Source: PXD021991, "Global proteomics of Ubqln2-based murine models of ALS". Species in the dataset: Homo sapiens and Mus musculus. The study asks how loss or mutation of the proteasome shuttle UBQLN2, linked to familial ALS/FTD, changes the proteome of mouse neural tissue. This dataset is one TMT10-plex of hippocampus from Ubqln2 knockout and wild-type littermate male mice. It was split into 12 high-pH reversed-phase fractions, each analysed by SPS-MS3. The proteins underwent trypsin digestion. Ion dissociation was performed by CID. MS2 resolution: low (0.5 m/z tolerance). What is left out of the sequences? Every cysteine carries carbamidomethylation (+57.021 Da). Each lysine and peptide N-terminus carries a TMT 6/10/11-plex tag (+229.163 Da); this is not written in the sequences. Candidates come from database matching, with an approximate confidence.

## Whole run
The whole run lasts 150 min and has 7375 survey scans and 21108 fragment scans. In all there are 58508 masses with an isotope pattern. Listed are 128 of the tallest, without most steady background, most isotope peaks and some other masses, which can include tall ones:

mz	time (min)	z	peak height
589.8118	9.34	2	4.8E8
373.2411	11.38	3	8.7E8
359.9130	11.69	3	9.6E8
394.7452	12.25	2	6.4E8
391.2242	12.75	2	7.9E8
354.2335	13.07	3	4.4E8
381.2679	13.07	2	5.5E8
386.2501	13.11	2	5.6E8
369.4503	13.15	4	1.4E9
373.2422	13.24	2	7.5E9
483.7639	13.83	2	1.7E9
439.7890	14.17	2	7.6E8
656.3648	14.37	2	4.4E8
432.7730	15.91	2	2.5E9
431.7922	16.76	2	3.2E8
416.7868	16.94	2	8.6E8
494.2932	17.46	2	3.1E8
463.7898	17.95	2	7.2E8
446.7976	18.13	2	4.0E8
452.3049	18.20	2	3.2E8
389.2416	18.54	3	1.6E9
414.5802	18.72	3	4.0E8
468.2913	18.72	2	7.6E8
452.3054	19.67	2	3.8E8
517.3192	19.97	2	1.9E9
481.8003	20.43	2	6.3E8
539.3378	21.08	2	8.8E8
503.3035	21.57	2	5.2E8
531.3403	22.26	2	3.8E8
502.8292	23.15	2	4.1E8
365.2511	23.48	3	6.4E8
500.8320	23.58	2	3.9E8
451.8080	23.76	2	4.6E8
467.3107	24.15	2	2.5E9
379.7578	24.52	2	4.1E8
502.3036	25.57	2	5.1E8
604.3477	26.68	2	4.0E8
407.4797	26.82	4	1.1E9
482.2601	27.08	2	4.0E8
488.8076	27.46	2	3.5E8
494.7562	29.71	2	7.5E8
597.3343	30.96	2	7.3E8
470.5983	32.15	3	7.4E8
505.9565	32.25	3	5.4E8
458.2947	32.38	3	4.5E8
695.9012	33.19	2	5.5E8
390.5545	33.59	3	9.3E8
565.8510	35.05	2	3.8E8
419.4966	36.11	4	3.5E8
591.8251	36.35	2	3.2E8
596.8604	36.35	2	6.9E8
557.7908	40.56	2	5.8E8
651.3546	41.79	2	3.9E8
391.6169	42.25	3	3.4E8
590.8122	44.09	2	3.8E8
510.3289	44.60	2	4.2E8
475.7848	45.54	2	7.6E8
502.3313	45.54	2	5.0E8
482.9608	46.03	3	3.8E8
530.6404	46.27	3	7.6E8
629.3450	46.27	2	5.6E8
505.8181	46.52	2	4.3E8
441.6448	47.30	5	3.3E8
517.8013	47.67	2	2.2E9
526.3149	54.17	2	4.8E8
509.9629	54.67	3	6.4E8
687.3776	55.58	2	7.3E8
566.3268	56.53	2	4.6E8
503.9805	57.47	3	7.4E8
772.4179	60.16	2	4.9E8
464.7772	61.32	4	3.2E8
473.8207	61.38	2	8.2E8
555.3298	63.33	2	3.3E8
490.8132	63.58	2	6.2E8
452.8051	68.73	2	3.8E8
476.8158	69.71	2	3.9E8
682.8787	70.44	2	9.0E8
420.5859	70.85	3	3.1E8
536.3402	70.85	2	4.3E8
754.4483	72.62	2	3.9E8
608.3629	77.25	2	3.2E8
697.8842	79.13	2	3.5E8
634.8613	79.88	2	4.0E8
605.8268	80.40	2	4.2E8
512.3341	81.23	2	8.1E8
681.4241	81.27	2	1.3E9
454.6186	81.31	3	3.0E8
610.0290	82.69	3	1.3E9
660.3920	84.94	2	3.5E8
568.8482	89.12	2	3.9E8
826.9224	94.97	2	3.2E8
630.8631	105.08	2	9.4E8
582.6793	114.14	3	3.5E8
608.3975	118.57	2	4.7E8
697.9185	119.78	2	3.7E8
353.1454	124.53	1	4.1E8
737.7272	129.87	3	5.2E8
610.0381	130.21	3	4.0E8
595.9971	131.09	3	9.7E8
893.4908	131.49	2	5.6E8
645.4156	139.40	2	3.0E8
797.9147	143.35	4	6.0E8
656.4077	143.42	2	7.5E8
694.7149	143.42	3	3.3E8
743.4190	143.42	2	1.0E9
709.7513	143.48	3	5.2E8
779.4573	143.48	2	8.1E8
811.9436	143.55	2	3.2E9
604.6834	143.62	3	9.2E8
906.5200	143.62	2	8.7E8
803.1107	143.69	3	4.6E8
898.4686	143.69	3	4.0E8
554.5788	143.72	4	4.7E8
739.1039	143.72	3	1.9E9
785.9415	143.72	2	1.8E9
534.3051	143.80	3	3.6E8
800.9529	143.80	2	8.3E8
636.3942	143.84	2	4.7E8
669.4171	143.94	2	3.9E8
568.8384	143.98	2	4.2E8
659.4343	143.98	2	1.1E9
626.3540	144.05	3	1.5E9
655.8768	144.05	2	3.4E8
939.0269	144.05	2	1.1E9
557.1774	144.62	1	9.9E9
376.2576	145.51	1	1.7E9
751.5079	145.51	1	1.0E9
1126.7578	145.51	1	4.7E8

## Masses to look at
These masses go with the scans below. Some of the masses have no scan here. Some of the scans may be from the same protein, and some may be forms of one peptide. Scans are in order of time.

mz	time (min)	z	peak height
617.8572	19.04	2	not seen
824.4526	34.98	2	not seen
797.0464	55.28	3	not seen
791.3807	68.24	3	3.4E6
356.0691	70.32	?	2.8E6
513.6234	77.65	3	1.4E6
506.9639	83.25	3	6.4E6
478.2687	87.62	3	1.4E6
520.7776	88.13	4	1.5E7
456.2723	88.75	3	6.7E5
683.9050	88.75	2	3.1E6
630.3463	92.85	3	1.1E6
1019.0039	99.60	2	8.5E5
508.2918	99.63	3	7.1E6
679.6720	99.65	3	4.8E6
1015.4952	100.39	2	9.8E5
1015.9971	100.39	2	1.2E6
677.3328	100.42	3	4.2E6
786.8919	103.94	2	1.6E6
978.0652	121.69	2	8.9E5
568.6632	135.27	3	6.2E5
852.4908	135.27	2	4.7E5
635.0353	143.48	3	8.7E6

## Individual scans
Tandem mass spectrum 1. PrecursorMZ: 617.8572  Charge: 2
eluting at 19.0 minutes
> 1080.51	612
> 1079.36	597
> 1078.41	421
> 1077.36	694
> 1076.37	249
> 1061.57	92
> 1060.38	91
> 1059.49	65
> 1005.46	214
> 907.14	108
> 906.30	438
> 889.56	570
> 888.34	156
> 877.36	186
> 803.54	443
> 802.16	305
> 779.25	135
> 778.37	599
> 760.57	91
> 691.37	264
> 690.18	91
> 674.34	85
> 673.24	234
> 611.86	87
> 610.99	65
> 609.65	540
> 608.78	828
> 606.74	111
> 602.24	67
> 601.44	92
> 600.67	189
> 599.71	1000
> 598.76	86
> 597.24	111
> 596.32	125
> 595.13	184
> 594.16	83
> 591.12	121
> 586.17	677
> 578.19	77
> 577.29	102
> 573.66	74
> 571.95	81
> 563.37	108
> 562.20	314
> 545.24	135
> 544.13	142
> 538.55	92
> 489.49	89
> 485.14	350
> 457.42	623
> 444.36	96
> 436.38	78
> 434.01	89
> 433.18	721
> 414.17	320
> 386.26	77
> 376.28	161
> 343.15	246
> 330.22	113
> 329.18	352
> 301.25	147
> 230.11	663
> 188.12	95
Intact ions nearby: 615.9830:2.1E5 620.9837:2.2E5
Likeliest peptide: VQSEEGK (prob. 99%)
Protein: Potassium voltage-gated channel, shaker-related subfamily, beta member 3 (Kcnab3, Q8VD73)
Ion assignments: 301.25: a(1), 329.18: b(1), 376.28: y(1), 433.18: y(2), 434.01: y(2) iso1, 457.42: b(2), 544.13: b(3), 562.20: y(3), 563.37: y(3) iso1, 608.78: prec-H2O 2+, 673.24: b(4), 674.34: b(4) iso1, 691.37: y(4), 778.37: y(5), 779.25: y(5) iso1, 802.16: b(5), 888.34: y(6)-H2O, 906.30: y(6), 907.14: y(6) iso1

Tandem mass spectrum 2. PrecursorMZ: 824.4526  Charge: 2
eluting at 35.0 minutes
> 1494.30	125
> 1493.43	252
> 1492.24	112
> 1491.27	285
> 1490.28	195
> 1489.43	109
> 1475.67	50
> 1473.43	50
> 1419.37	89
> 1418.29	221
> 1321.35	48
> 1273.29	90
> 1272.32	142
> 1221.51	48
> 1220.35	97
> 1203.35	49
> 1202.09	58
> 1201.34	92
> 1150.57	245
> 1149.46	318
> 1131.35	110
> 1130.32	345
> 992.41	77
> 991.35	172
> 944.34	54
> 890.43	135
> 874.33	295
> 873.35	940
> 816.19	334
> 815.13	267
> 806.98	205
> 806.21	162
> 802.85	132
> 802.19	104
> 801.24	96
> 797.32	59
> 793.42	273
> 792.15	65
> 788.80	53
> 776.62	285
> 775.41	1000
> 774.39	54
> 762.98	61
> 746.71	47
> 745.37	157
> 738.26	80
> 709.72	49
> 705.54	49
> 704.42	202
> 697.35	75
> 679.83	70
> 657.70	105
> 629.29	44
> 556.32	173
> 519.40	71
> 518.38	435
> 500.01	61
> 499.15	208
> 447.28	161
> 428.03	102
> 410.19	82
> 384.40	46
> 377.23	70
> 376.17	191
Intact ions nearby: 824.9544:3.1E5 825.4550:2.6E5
Likeliest peptide: PTAGTTDAGEAAK (prob. 99%)
Protein: MAP7 domain-containing protein 2 (Map7d2, A2AG50)
Ion assignments: 376.17: y(1), 377.23: y(1) iso1, 410.19: b(2)-H2O, 428.03: b(2), 447.28: y(2), 499.15: b(3), 500.01: b(3) iso1, 518.38: y(3), 519.40: y(3) iso1, 556.32: b(4), 704.42: y(5), 705.54: y(5) iso1, 775.41: y(6), 816.19: prec-NH3 2+, 873.35: b(7), 874.33: b(7) iso1, 890.43: y(7), 944.34: b(8), 991.35: y(8), 992.41: y(8) iso1, 1130.32: b(10), 1131.35: b(10) iso1, 1149.46: y(10), 1150.57: y(10) iso1, 1201.34: b(11), 1220.35: y(11), 1221.51: y(11) iso1, 1272.32: b(12), 1273.29: b(12) iso1

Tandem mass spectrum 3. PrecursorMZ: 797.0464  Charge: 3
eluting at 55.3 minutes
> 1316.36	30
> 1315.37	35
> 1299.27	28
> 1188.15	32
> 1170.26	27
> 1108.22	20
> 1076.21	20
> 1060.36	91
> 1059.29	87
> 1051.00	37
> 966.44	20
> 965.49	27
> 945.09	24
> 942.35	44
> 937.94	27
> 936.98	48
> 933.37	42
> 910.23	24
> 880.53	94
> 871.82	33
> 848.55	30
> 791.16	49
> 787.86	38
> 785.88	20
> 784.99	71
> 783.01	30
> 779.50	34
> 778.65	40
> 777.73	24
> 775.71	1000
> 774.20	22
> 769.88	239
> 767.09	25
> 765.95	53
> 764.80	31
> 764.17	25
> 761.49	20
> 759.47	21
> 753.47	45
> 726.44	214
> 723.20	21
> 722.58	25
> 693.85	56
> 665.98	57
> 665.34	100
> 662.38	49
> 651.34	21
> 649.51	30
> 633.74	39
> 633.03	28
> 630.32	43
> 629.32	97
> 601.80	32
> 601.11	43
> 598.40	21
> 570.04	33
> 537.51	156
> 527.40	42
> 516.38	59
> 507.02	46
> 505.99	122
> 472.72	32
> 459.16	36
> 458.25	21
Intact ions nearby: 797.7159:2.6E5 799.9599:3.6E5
Likeliest peptide: FEPGM(+15.99)HEQQGGSNDIGGINR picked at isotope +1 (prob. 70%); else FEP(+15.99)GMHEQQGGSNDIGGINR picked at isotope +1 (prob. 25%)
Protein: Transmembrane protein 132B (Tmem132b, F7BAB2)
Ion assignments for the first candidate: 459.16: y(4), 505.99: b(2), 507.02: b(2) iso1, 537.51: b(7) 2+, 629.32: y(6), 630.32: y(6) iso1, 665.34: b(9) 2+, 693.85: b(10) 2+, 726.44: y(7)-H2O, 880.53: b(14) 2+, 936.98: b(15) 2+, 965.49: b(16) 2+, 1059.29: y(11), 1315.37: y(13), 1316.36: y(13) iso1

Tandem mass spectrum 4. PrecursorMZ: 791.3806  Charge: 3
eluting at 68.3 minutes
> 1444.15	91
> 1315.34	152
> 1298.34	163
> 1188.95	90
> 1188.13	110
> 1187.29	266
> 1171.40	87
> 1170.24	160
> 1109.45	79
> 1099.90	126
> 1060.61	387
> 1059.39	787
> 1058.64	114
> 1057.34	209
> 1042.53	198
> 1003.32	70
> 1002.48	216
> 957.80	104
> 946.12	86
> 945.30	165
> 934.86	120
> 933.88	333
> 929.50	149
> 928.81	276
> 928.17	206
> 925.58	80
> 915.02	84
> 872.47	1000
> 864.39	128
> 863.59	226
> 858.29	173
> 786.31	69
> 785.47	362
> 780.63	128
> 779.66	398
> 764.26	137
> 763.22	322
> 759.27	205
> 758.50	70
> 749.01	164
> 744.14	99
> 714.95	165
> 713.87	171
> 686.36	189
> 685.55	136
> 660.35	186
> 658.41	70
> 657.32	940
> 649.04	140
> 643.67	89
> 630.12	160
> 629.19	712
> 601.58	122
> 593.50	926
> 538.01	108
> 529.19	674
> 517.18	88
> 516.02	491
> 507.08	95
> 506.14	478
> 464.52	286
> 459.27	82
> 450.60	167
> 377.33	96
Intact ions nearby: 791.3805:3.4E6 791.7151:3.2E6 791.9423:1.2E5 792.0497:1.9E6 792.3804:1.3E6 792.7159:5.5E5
Likeliest peptide: FEPGMHEQQGGSNDIGGINR (prob. 99%)
Protein: Transmembrane protein 132B (Tmem132b, F7BAB2)
Ion assignments: 459.27: y(4), 506.14: b(2), 507.08: b(2) iso1, 516.02: y(5), 517.18: y(5) iso1, 529.19: b(7) 2+, 629.19: y(6), 630.12: y(6) iso1, 657.32: b(9) 2+, 660.35: b(4), 685.55: b(10) 2+, 744.14: y(7), 785.47: prec-H2O 3+, 858.29: y(8), 872.47: b(14) 2+, 928.81: b(15) 2+, 933.88: y(18) 2+, 945.30: y(9), 946.12: y(9) iso1, 957.80: b(16) 2+, 1002.48: y(10), 1003.32: y(10) iso1, 1042.53: b(18) 2+, 1057.34: b(7), 1059.39: y(11), 1099.90: b(19) 2+, 1187.29: y(12), 1188.13: y(12) iso1, 1315.34: y(13)

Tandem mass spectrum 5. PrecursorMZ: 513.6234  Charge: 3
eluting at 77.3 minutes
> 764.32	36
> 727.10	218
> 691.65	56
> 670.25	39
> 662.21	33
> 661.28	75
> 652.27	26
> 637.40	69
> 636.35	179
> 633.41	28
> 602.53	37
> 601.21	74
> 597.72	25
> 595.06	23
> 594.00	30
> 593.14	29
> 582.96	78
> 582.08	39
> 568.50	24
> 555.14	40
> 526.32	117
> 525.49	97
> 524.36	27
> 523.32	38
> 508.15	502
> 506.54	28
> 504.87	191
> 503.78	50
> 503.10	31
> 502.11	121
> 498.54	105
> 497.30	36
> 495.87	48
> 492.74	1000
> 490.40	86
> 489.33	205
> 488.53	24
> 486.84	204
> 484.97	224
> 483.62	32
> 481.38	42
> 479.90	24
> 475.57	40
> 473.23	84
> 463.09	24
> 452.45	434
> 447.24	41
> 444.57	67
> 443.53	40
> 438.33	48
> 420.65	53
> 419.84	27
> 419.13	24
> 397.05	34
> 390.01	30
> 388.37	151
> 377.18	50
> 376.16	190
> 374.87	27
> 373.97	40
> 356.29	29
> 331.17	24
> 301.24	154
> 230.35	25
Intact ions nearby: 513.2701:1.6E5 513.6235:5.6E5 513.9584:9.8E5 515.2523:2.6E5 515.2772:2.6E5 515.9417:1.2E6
Likeliest peptide: FM(+15.99)HNQFLK (prob. 99%)
Protein: MAP kinase-activating death domain protein (Madd, Q80U28)
Ion assignments: 376.16: y(1), 388.37: b(4) 2+ or y(7) 3+, 452.45: b(5) 2+, 489.33: y(2), 490.40: y(2) iso1, 636.35: y(3), 637.40: y(3) iso1, 661.28: b(3), 662.21: b(3) iso1

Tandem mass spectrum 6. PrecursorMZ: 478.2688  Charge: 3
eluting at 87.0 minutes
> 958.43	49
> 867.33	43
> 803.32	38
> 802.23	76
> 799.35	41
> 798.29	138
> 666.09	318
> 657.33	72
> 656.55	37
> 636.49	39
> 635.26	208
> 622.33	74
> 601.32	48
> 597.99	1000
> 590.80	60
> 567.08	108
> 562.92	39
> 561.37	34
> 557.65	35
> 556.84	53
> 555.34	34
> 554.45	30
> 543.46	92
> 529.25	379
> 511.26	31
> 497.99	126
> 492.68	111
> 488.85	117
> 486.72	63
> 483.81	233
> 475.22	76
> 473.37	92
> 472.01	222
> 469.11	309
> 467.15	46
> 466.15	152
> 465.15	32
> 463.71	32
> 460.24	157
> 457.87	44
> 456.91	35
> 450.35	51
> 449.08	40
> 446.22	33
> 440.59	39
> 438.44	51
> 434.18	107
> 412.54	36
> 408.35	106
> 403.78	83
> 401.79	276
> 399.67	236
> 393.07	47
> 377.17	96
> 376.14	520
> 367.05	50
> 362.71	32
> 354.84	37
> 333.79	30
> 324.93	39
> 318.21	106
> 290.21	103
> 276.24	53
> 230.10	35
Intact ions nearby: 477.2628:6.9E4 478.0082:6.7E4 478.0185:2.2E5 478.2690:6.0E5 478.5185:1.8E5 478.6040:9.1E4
Likeliest peptide: ELYYCVK (prob. 95%)
Protein: MAP kinase-activating death domain protein (Madd, Q80U28)
Ion assignments: 318.21: y(3) 2+ or b(3) 2+, 376.14: y(1), 377.17: y(1) iso1, 399.67: y(4) 2+ or b(4) 2+, 475.22: y(2), 529.25: b(6) 2+, 635.26: y(3) or b(3), 798.29: y(4) or b(4), 958.43: b(5)

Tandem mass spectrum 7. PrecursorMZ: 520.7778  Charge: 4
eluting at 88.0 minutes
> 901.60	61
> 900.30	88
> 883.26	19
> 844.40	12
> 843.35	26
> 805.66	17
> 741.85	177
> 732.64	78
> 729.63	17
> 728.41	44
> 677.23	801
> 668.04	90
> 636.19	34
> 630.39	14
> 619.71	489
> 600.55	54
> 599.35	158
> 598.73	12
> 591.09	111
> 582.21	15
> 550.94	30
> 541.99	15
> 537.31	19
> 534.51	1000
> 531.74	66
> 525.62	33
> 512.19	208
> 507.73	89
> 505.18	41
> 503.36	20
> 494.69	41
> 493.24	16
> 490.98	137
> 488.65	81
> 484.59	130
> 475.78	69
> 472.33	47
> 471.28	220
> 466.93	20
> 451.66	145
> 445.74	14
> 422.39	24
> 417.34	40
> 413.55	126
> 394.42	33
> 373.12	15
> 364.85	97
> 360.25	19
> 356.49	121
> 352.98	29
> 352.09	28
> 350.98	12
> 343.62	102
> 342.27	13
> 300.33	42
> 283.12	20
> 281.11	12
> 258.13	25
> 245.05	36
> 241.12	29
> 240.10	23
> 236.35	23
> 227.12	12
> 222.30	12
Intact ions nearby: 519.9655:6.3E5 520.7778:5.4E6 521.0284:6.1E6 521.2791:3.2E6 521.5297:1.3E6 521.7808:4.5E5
Likeliest peptide: no peptide assigned

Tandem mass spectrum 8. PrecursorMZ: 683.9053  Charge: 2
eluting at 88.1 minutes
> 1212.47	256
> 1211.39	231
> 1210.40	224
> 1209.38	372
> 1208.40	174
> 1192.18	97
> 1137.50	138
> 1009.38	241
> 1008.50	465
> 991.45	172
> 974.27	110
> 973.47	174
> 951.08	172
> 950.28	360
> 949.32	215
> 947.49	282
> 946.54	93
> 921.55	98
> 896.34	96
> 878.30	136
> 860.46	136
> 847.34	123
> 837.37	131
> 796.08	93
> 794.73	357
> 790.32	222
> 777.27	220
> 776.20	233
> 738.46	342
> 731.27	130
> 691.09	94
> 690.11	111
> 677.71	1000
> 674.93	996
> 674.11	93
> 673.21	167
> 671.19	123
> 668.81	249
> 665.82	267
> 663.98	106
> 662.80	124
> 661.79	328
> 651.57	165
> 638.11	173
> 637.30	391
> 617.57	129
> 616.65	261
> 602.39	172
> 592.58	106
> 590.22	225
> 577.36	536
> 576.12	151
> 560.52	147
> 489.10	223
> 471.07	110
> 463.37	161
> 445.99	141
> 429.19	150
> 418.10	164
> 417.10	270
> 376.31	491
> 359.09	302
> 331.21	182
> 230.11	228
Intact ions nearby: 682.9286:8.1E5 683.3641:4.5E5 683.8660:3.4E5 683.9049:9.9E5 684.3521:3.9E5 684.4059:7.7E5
Likeliest peptide: ESMISTIK (prob. 99%)
Protein: FSD1-like protein (Fsd1l, Q8BYN5)
Ion assignments: 331.21: a(1), 359.09: b(1), 376.31: y(1), 445.99: b(2), 489.10: y(2), 577.36: b(3), 590.22: y(3), 674.93: prec-H2O 2+, 690.11: b(4), 790.32: y(5), 860.46: b(6)-H2O, 878.30: b(6), 921.55: y(6), 973.47: b(7)-H2O, 974.27: b(7)-H2O iso1, 991.45: b(7), 1008.50: y(7), 1009.38: y(7) iso1

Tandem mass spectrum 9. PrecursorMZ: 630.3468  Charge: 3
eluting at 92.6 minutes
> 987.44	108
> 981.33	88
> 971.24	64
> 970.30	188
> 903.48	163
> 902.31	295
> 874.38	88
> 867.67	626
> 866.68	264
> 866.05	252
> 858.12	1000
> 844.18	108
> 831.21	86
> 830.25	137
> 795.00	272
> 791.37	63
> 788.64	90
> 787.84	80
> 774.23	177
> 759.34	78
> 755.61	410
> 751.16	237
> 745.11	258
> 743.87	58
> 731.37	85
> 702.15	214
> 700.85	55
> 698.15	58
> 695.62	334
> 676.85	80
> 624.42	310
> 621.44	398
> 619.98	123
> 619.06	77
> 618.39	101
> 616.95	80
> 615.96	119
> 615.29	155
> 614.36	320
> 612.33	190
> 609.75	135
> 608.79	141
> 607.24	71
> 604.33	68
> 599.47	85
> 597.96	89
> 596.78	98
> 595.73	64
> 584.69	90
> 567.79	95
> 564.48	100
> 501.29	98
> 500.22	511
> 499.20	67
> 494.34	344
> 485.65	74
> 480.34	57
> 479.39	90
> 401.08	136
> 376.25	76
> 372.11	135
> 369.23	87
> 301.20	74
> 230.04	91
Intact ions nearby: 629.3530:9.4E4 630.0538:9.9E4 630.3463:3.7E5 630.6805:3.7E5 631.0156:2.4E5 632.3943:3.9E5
Likeliest peptide: AAQPTGFPVFSRPER (prob. 99%)
Protein: Dendrin (Ddn, Q80TS7)
Ion assignments: 301.20: b(1), 372.11: b(2), 401.08: y(3), 494.34: y(8) 2+, 500.22: b(3) or b(8) 2+, 567.79: y(9) 2+, 614.36: b(10)-H2O 2+, 624.42: prec-H2O 3+, 695.62: y(12) 2+, 698.15: b(5), 745.11: b(12) 2+, 759.34: y(13) 2+, 774.23: y(6)-NH3, 791.37: y(6), 795.00: y(14) 2+, 858.12: b(14) 2+, 902.31: b(7), 903.48: b(7) iso1, 987.44: y(8)

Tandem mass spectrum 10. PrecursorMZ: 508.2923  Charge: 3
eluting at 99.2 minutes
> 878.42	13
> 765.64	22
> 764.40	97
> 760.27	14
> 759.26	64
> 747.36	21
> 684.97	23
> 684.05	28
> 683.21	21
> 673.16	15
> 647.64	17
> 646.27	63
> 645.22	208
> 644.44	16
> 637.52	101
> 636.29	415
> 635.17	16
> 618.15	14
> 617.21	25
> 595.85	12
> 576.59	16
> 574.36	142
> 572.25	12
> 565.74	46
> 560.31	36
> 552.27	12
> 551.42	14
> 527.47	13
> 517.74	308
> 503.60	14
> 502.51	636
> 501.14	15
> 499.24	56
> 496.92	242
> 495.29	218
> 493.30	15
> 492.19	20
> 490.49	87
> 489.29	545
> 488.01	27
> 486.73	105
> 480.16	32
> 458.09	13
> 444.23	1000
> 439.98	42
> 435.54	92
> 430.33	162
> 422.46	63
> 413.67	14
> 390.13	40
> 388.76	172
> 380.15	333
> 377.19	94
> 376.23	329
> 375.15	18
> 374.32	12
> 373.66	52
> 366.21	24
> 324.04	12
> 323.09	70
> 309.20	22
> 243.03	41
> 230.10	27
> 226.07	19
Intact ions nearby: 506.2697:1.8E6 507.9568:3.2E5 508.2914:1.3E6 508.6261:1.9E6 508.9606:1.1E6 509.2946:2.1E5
Compared with scan 5, the neutral mass is about 15.99 Da lighter. Shared peaks include that scan's y(1), y(2) and y(3). Shifted by that mass, divided by the ion's charge: scan 5's b(3) to 645.22, b(5) 2+ to 444.23.
Likeliest peptide: FMHNQFLK (prob. 99%)
Protein: MAP kinase-activating death domain protein (Madd, Q80U28)
Ion assignments: 323.09: b(3) 2+, 376.23: y(1), 380.15: b(4) 2+, 435.54: b(5)-H2O 2+ or b(5)-NH3 2+, 444.23: b(5) 2+, 480.16: a(2), 489.29: y(2), 490.49: y(2) iso1, 502.51: prec-H2O 3+, 517.74: b(6) 2+, 574.36: b(7) 2+, 617.21: a(3), 636.29: y(3), 645.22: b(3), 646.27: b(3) iso1, 747.36: y(4)-NH3, 759.26: b(4), 760.27: b(4) iso1, 764.40: y(4), 878.42: y(5)

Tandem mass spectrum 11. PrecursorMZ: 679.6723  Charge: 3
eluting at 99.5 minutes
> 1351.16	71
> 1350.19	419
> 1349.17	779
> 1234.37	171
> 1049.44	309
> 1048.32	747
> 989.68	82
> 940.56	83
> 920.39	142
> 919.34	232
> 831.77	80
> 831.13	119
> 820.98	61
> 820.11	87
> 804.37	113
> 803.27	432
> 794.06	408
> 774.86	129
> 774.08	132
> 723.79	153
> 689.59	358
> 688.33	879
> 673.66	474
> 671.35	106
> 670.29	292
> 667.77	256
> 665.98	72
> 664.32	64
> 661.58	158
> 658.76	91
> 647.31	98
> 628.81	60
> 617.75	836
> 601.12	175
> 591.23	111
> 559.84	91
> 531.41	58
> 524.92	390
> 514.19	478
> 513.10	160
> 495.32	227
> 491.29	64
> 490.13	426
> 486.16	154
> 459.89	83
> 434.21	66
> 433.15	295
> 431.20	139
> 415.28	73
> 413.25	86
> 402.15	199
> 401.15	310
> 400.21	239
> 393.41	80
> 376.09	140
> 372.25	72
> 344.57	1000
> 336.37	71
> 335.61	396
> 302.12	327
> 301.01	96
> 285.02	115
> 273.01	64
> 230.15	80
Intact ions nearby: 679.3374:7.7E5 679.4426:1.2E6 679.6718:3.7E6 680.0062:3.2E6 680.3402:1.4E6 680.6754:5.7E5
Likeliest peptide: VEDSCVEWDPTGGK (prob. 99%)
Protein: FSD1-like protein (Fsd1l, Q8BYN5)
Ion assignments: 301.01: a(1), 344.57: y(5) 2+, 376.09: y(1), 415.28: y(2)-H2O, 433.15: y(2), 434.21: y(2) iso1, 486.16: y(7)-H2O 2+, 490.13: y(3), 491.29: y(3) iso1, 495.32: y(7) 2+, 524.92: b(7) 2+, 559.84: y(8) 2+, 591.23: y(4), 617.75: b(8) 2+, 670.29: y(5)-H2O, 671.35: y(5)-H2O iso1, 673.66: prec-H2O 3+, 688.33: y(5), 689.59: y(10) 2+, 723.79: b(10) 2+ or y(11)-H2O 2+, 774.08: b(11) 2+, 803.27: y(6), 804.37: y(6) iso1, 820.11: b(5), 831.13: b(13) 2+, 919.34: b(6), 920.39: b(6) iso1, 1048.32: b(7), 1049.44: b(7) iso1, 1234.37: b(8)

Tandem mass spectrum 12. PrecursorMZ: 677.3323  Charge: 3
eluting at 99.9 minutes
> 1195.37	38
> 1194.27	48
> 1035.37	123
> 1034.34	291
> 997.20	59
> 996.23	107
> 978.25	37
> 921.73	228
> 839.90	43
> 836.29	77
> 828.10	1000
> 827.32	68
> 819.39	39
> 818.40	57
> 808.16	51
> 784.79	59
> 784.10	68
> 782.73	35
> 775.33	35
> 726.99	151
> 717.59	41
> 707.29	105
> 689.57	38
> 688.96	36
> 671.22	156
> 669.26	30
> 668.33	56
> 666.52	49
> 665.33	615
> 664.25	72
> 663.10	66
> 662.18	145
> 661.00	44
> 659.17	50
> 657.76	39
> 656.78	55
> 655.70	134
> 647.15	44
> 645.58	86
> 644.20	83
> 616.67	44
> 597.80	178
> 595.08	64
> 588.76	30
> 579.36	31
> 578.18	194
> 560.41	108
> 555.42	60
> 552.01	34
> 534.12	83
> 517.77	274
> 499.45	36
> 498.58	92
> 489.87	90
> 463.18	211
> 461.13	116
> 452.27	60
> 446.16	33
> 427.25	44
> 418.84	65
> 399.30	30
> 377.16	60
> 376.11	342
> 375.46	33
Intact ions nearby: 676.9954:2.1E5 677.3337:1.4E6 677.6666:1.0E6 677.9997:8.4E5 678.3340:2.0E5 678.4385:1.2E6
Likeliest peptide: SESMGSLLCEEDSK (prob. 99%)
Protein: Sorbin and SH3 domain-containing protein 2 (Sorbs2, Q3UTJ2)
Ion assignments: 376.11: y(1), 377.16: y(1) iso1, 461.13: b(7) 2+, 463.18: y(2), 498.58: y(6) 2+, 517.77: b(8) 2+, 578.18: y(3), 579.36: y(3) iso1, 597.80: b(9) 2+, 655.70: y(9) 2+, 662.18: b(10) 2+, 664.25: b(4), 671.22: prec-H2O 3+, 707.29: y(4), 726.99: b(11) 2+, 808.16: b(6), 828.10: b(13) 2+, 836.29: y(5), 996.23: y(6), 997.20: y(6) iso1, 1034.34: b(8), 1035.37: b(8) iso1

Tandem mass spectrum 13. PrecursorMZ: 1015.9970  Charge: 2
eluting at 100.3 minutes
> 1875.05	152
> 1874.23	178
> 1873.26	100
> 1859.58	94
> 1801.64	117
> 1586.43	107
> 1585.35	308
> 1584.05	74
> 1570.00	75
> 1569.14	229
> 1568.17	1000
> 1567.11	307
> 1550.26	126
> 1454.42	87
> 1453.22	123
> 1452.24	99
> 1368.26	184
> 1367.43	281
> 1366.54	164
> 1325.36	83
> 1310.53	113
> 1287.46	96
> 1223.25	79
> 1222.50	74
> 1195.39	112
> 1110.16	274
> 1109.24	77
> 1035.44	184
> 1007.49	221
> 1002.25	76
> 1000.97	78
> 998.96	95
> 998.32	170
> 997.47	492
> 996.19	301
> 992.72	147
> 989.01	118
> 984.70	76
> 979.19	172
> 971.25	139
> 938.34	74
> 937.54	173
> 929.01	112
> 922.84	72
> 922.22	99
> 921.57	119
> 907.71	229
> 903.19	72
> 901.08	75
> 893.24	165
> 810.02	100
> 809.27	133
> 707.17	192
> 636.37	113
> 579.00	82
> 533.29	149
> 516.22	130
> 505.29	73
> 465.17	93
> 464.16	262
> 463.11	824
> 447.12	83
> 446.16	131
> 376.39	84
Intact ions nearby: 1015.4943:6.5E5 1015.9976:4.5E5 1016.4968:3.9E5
Likeliest peptide: SESMGSLLCEEDSK picked at isotope +1 (prob. 99%)
Protein: Sorbin and SH3 domain-containing protein 2 (Sorbs2, Q3UTJ2)
Ion assignments: 446.16: b(2), 463.11: y(2), 464.16: y(2) iso1, 505.29: a(3), 533.29: b(3), 707.17: y(4), 903.19: b(7)-H2O, 979.19: y(6)-NH3, 996.19: y(6), 1109.24: y(7), 1222.50: y(8), 1366.54: y(10)

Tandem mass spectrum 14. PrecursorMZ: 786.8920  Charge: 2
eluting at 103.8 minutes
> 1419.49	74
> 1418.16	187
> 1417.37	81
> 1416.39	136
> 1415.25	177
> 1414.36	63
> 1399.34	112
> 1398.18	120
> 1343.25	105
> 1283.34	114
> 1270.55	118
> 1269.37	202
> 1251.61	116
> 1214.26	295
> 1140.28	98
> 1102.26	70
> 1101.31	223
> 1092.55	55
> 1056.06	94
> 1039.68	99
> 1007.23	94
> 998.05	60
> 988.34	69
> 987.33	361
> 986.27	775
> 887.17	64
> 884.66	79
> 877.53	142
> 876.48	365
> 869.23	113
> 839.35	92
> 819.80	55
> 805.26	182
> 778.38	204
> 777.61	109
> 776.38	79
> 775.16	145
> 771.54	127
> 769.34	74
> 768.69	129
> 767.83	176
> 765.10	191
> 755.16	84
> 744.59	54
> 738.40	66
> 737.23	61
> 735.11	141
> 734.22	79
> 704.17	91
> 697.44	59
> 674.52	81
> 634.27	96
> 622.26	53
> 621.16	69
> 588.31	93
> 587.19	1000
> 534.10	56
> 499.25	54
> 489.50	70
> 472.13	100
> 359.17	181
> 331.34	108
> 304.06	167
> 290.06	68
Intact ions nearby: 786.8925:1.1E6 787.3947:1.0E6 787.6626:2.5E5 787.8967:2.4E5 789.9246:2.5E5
Likeliest peptide: ELDFAAYTEER (prob. 99%)
Protein: Syntabulin (Sybu, Q8BHS8)
Ion assignments: 304.06: y(2), 359.17: b(1), 472.13: b(2), 534.10: y(4), 587.19: b(3), 588.31: b(3) iso1, 734.22: b(4), 777.61: prec-H2O 2+, 805.26: b(5), 839.35: y(7), 876.48: b(6), 877.53: b(6) iso1, 986.27: y(8), 987.33: y(8) iso1, 1101.31: y(9), 1102.26: y(9) iso1, 1140.28: b(8), 1214.26: y(10), 1269.37: b(9), 1270.55: b(9) iso1

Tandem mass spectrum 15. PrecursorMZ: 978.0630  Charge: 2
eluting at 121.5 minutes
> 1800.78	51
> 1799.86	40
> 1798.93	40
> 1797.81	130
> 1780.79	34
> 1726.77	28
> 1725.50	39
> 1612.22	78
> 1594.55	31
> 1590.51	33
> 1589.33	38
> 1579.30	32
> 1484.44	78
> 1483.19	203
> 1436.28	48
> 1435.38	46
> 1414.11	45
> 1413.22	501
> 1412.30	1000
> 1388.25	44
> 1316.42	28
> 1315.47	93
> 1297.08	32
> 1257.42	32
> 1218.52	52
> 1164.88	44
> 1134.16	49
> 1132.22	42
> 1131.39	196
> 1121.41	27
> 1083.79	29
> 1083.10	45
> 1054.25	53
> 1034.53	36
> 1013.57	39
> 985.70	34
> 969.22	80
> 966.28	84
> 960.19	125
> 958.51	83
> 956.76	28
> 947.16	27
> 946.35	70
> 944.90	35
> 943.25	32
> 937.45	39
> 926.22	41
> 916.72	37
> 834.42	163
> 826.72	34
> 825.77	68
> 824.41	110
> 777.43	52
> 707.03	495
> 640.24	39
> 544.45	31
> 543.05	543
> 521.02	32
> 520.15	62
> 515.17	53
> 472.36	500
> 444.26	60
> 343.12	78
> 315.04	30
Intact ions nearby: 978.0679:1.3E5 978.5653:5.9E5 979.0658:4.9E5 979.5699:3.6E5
Likeliest peptide: LEAPPSPSLGSGLGSK (prob. 99%)
Protein: Capping protein, Arp2/3 and myosin-I linker protein 2 (Carmil2, Q3V3V9)
Ion assignments: 315.04: a(1), 343.12: b(1), 444.26: a(2), 472.36: b(2), 515.17: a(3), 520.15: y(3), 543.05: b(3), 640.24: b(4), 707.03: y(13) 2+, 777.43: y(6), 824.41: b(6), 834.42: y(7), 969.22: prec-H2O 2+, 1034.53: y(9), 1121.41: b(9), 1131.39: y(10), 1132.22: y(10) iso1, 1218.52: y(11), 1315.47: y(12), 1316.42: y(12) iso1, 1412.30: y(13), 1413.22: y(13) iso1

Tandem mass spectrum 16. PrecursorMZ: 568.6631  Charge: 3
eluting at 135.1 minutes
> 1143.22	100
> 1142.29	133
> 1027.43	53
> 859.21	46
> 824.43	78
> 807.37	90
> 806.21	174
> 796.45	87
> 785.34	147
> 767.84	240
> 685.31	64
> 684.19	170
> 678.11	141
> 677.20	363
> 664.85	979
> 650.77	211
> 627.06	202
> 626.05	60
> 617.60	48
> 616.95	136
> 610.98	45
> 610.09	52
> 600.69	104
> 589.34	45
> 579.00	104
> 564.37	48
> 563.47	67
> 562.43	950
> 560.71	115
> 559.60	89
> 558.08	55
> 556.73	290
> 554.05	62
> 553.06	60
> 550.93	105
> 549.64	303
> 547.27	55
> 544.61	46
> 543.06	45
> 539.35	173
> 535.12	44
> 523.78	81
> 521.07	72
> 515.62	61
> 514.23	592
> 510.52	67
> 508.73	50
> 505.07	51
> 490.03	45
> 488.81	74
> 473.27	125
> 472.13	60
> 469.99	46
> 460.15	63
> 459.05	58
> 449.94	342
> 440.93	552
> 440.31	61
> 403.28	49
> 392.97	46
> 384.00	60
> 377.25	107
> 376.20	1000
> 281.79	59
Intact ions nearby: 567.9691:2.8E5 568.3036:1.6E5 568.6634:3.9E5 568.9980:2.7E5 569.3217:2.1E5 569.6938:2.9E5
Likeliest peptide: NQVLTLEDWK (prob. 99%)
Protein: Thiopurine S-methyltransferase (Tpmt, O55060)
Ion assignments: 376.20: y(1), 377.25: y(1) iso1, 440.93: b(6)-H2O 2+, 449.94: b(6) 2+, 460.15: y(5) 2+, 472.13: b(2), 510.52: y(6) 2+, 514.23: b(7) 2+, 616.95: y(8) 2+, 664.85: b(9) 2+, 677.20: y(3), 678.11: y(3) iso1, 684.19: b(4), 685.31: b(4) iso1, 785.34: b(5), 806.21: y(4), 807.37: y(4) iso1, 1027.43: b(7), 1142.29: b(8), 1143.22: b(8) iso1

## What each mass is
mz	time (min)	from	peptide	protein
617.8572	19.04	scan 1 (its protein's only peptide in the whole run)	VQSEEGK	Kcnab3 (rests on one peptide)
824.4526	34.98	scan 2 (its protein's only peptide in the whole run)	PTAGTTDAGEAAK	Map7d2 (rests on one peptide)
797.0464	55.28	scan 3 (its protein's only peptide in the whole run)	FEPGM(+15.99)HEQQGGSNDIGGINR picked at isotope +1 (site uncertain)	Tmem132b (rests on one peptide)
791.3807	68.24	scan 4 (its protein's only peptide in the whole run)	FEPGMHEQQGGSNDIGGINR	Tmem132b (rests on one peptide)
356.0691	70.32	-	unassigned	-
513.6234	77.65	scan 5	FM(+15.99)HNQFLK	Madd
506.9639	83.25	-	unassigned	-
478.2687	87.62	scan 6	ELYYCVK	Madd
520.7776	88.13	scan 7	unassigned	-
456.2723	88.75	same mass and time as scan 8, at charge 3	ESMISTIK	Fsd1l
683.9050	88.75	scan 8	ESMISTIK	Fsd1l
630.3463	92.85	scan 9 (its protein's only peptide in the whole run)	AAQPTGFPVFSRPER	Ddn (rests on one peptide)
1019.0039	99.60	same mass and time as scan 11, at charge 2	VEDSCVEWDPTGGK	Fsd1l
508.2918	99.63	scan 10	FMHNQFLK	Madd
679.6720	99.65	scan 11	VEDSCVEWDPTGGK	Fsd1l
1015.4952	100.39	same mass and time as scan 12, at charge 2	SESMGSLLCEEDSK	Sorbs2
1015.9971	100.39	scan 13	SESMGSLLCEEDSK picked at isotope +1	Sorbs2
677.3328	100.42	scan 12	SESMGSLLCEEDSK	Sorbs2
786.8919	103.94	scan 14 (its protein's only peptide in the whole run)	ELDFAAYTEER	Sybu (rests on one peptide)
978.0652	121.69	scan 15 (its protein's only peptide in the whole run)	LEAPPSPSLGSGLGSK	Carmil2 (rests on one peptide)
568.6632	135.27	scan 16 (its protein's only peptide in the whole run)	NQVLTLEDWK	Tpmt (rests on one peptide)
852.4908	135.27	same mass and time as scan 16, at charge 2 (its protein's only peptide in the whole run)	NQVLTLEDWK	Tpmt (rests on one peptide)
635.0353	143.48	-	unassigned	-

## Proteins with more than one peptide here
- Scans 5, 6 and 10: 2 peptides of MAP kinase-activating death domain protein (Madd, Q80U28). These scans cover residues 1513-1519 and 1566-1573 of its 1577 residues.
- Scans 8 and 11: 2 peptides of FSD1-like protein (Fsd1l, Q8BYN5). These scans cover residues 63-70 and 283-296 of its 507 residues.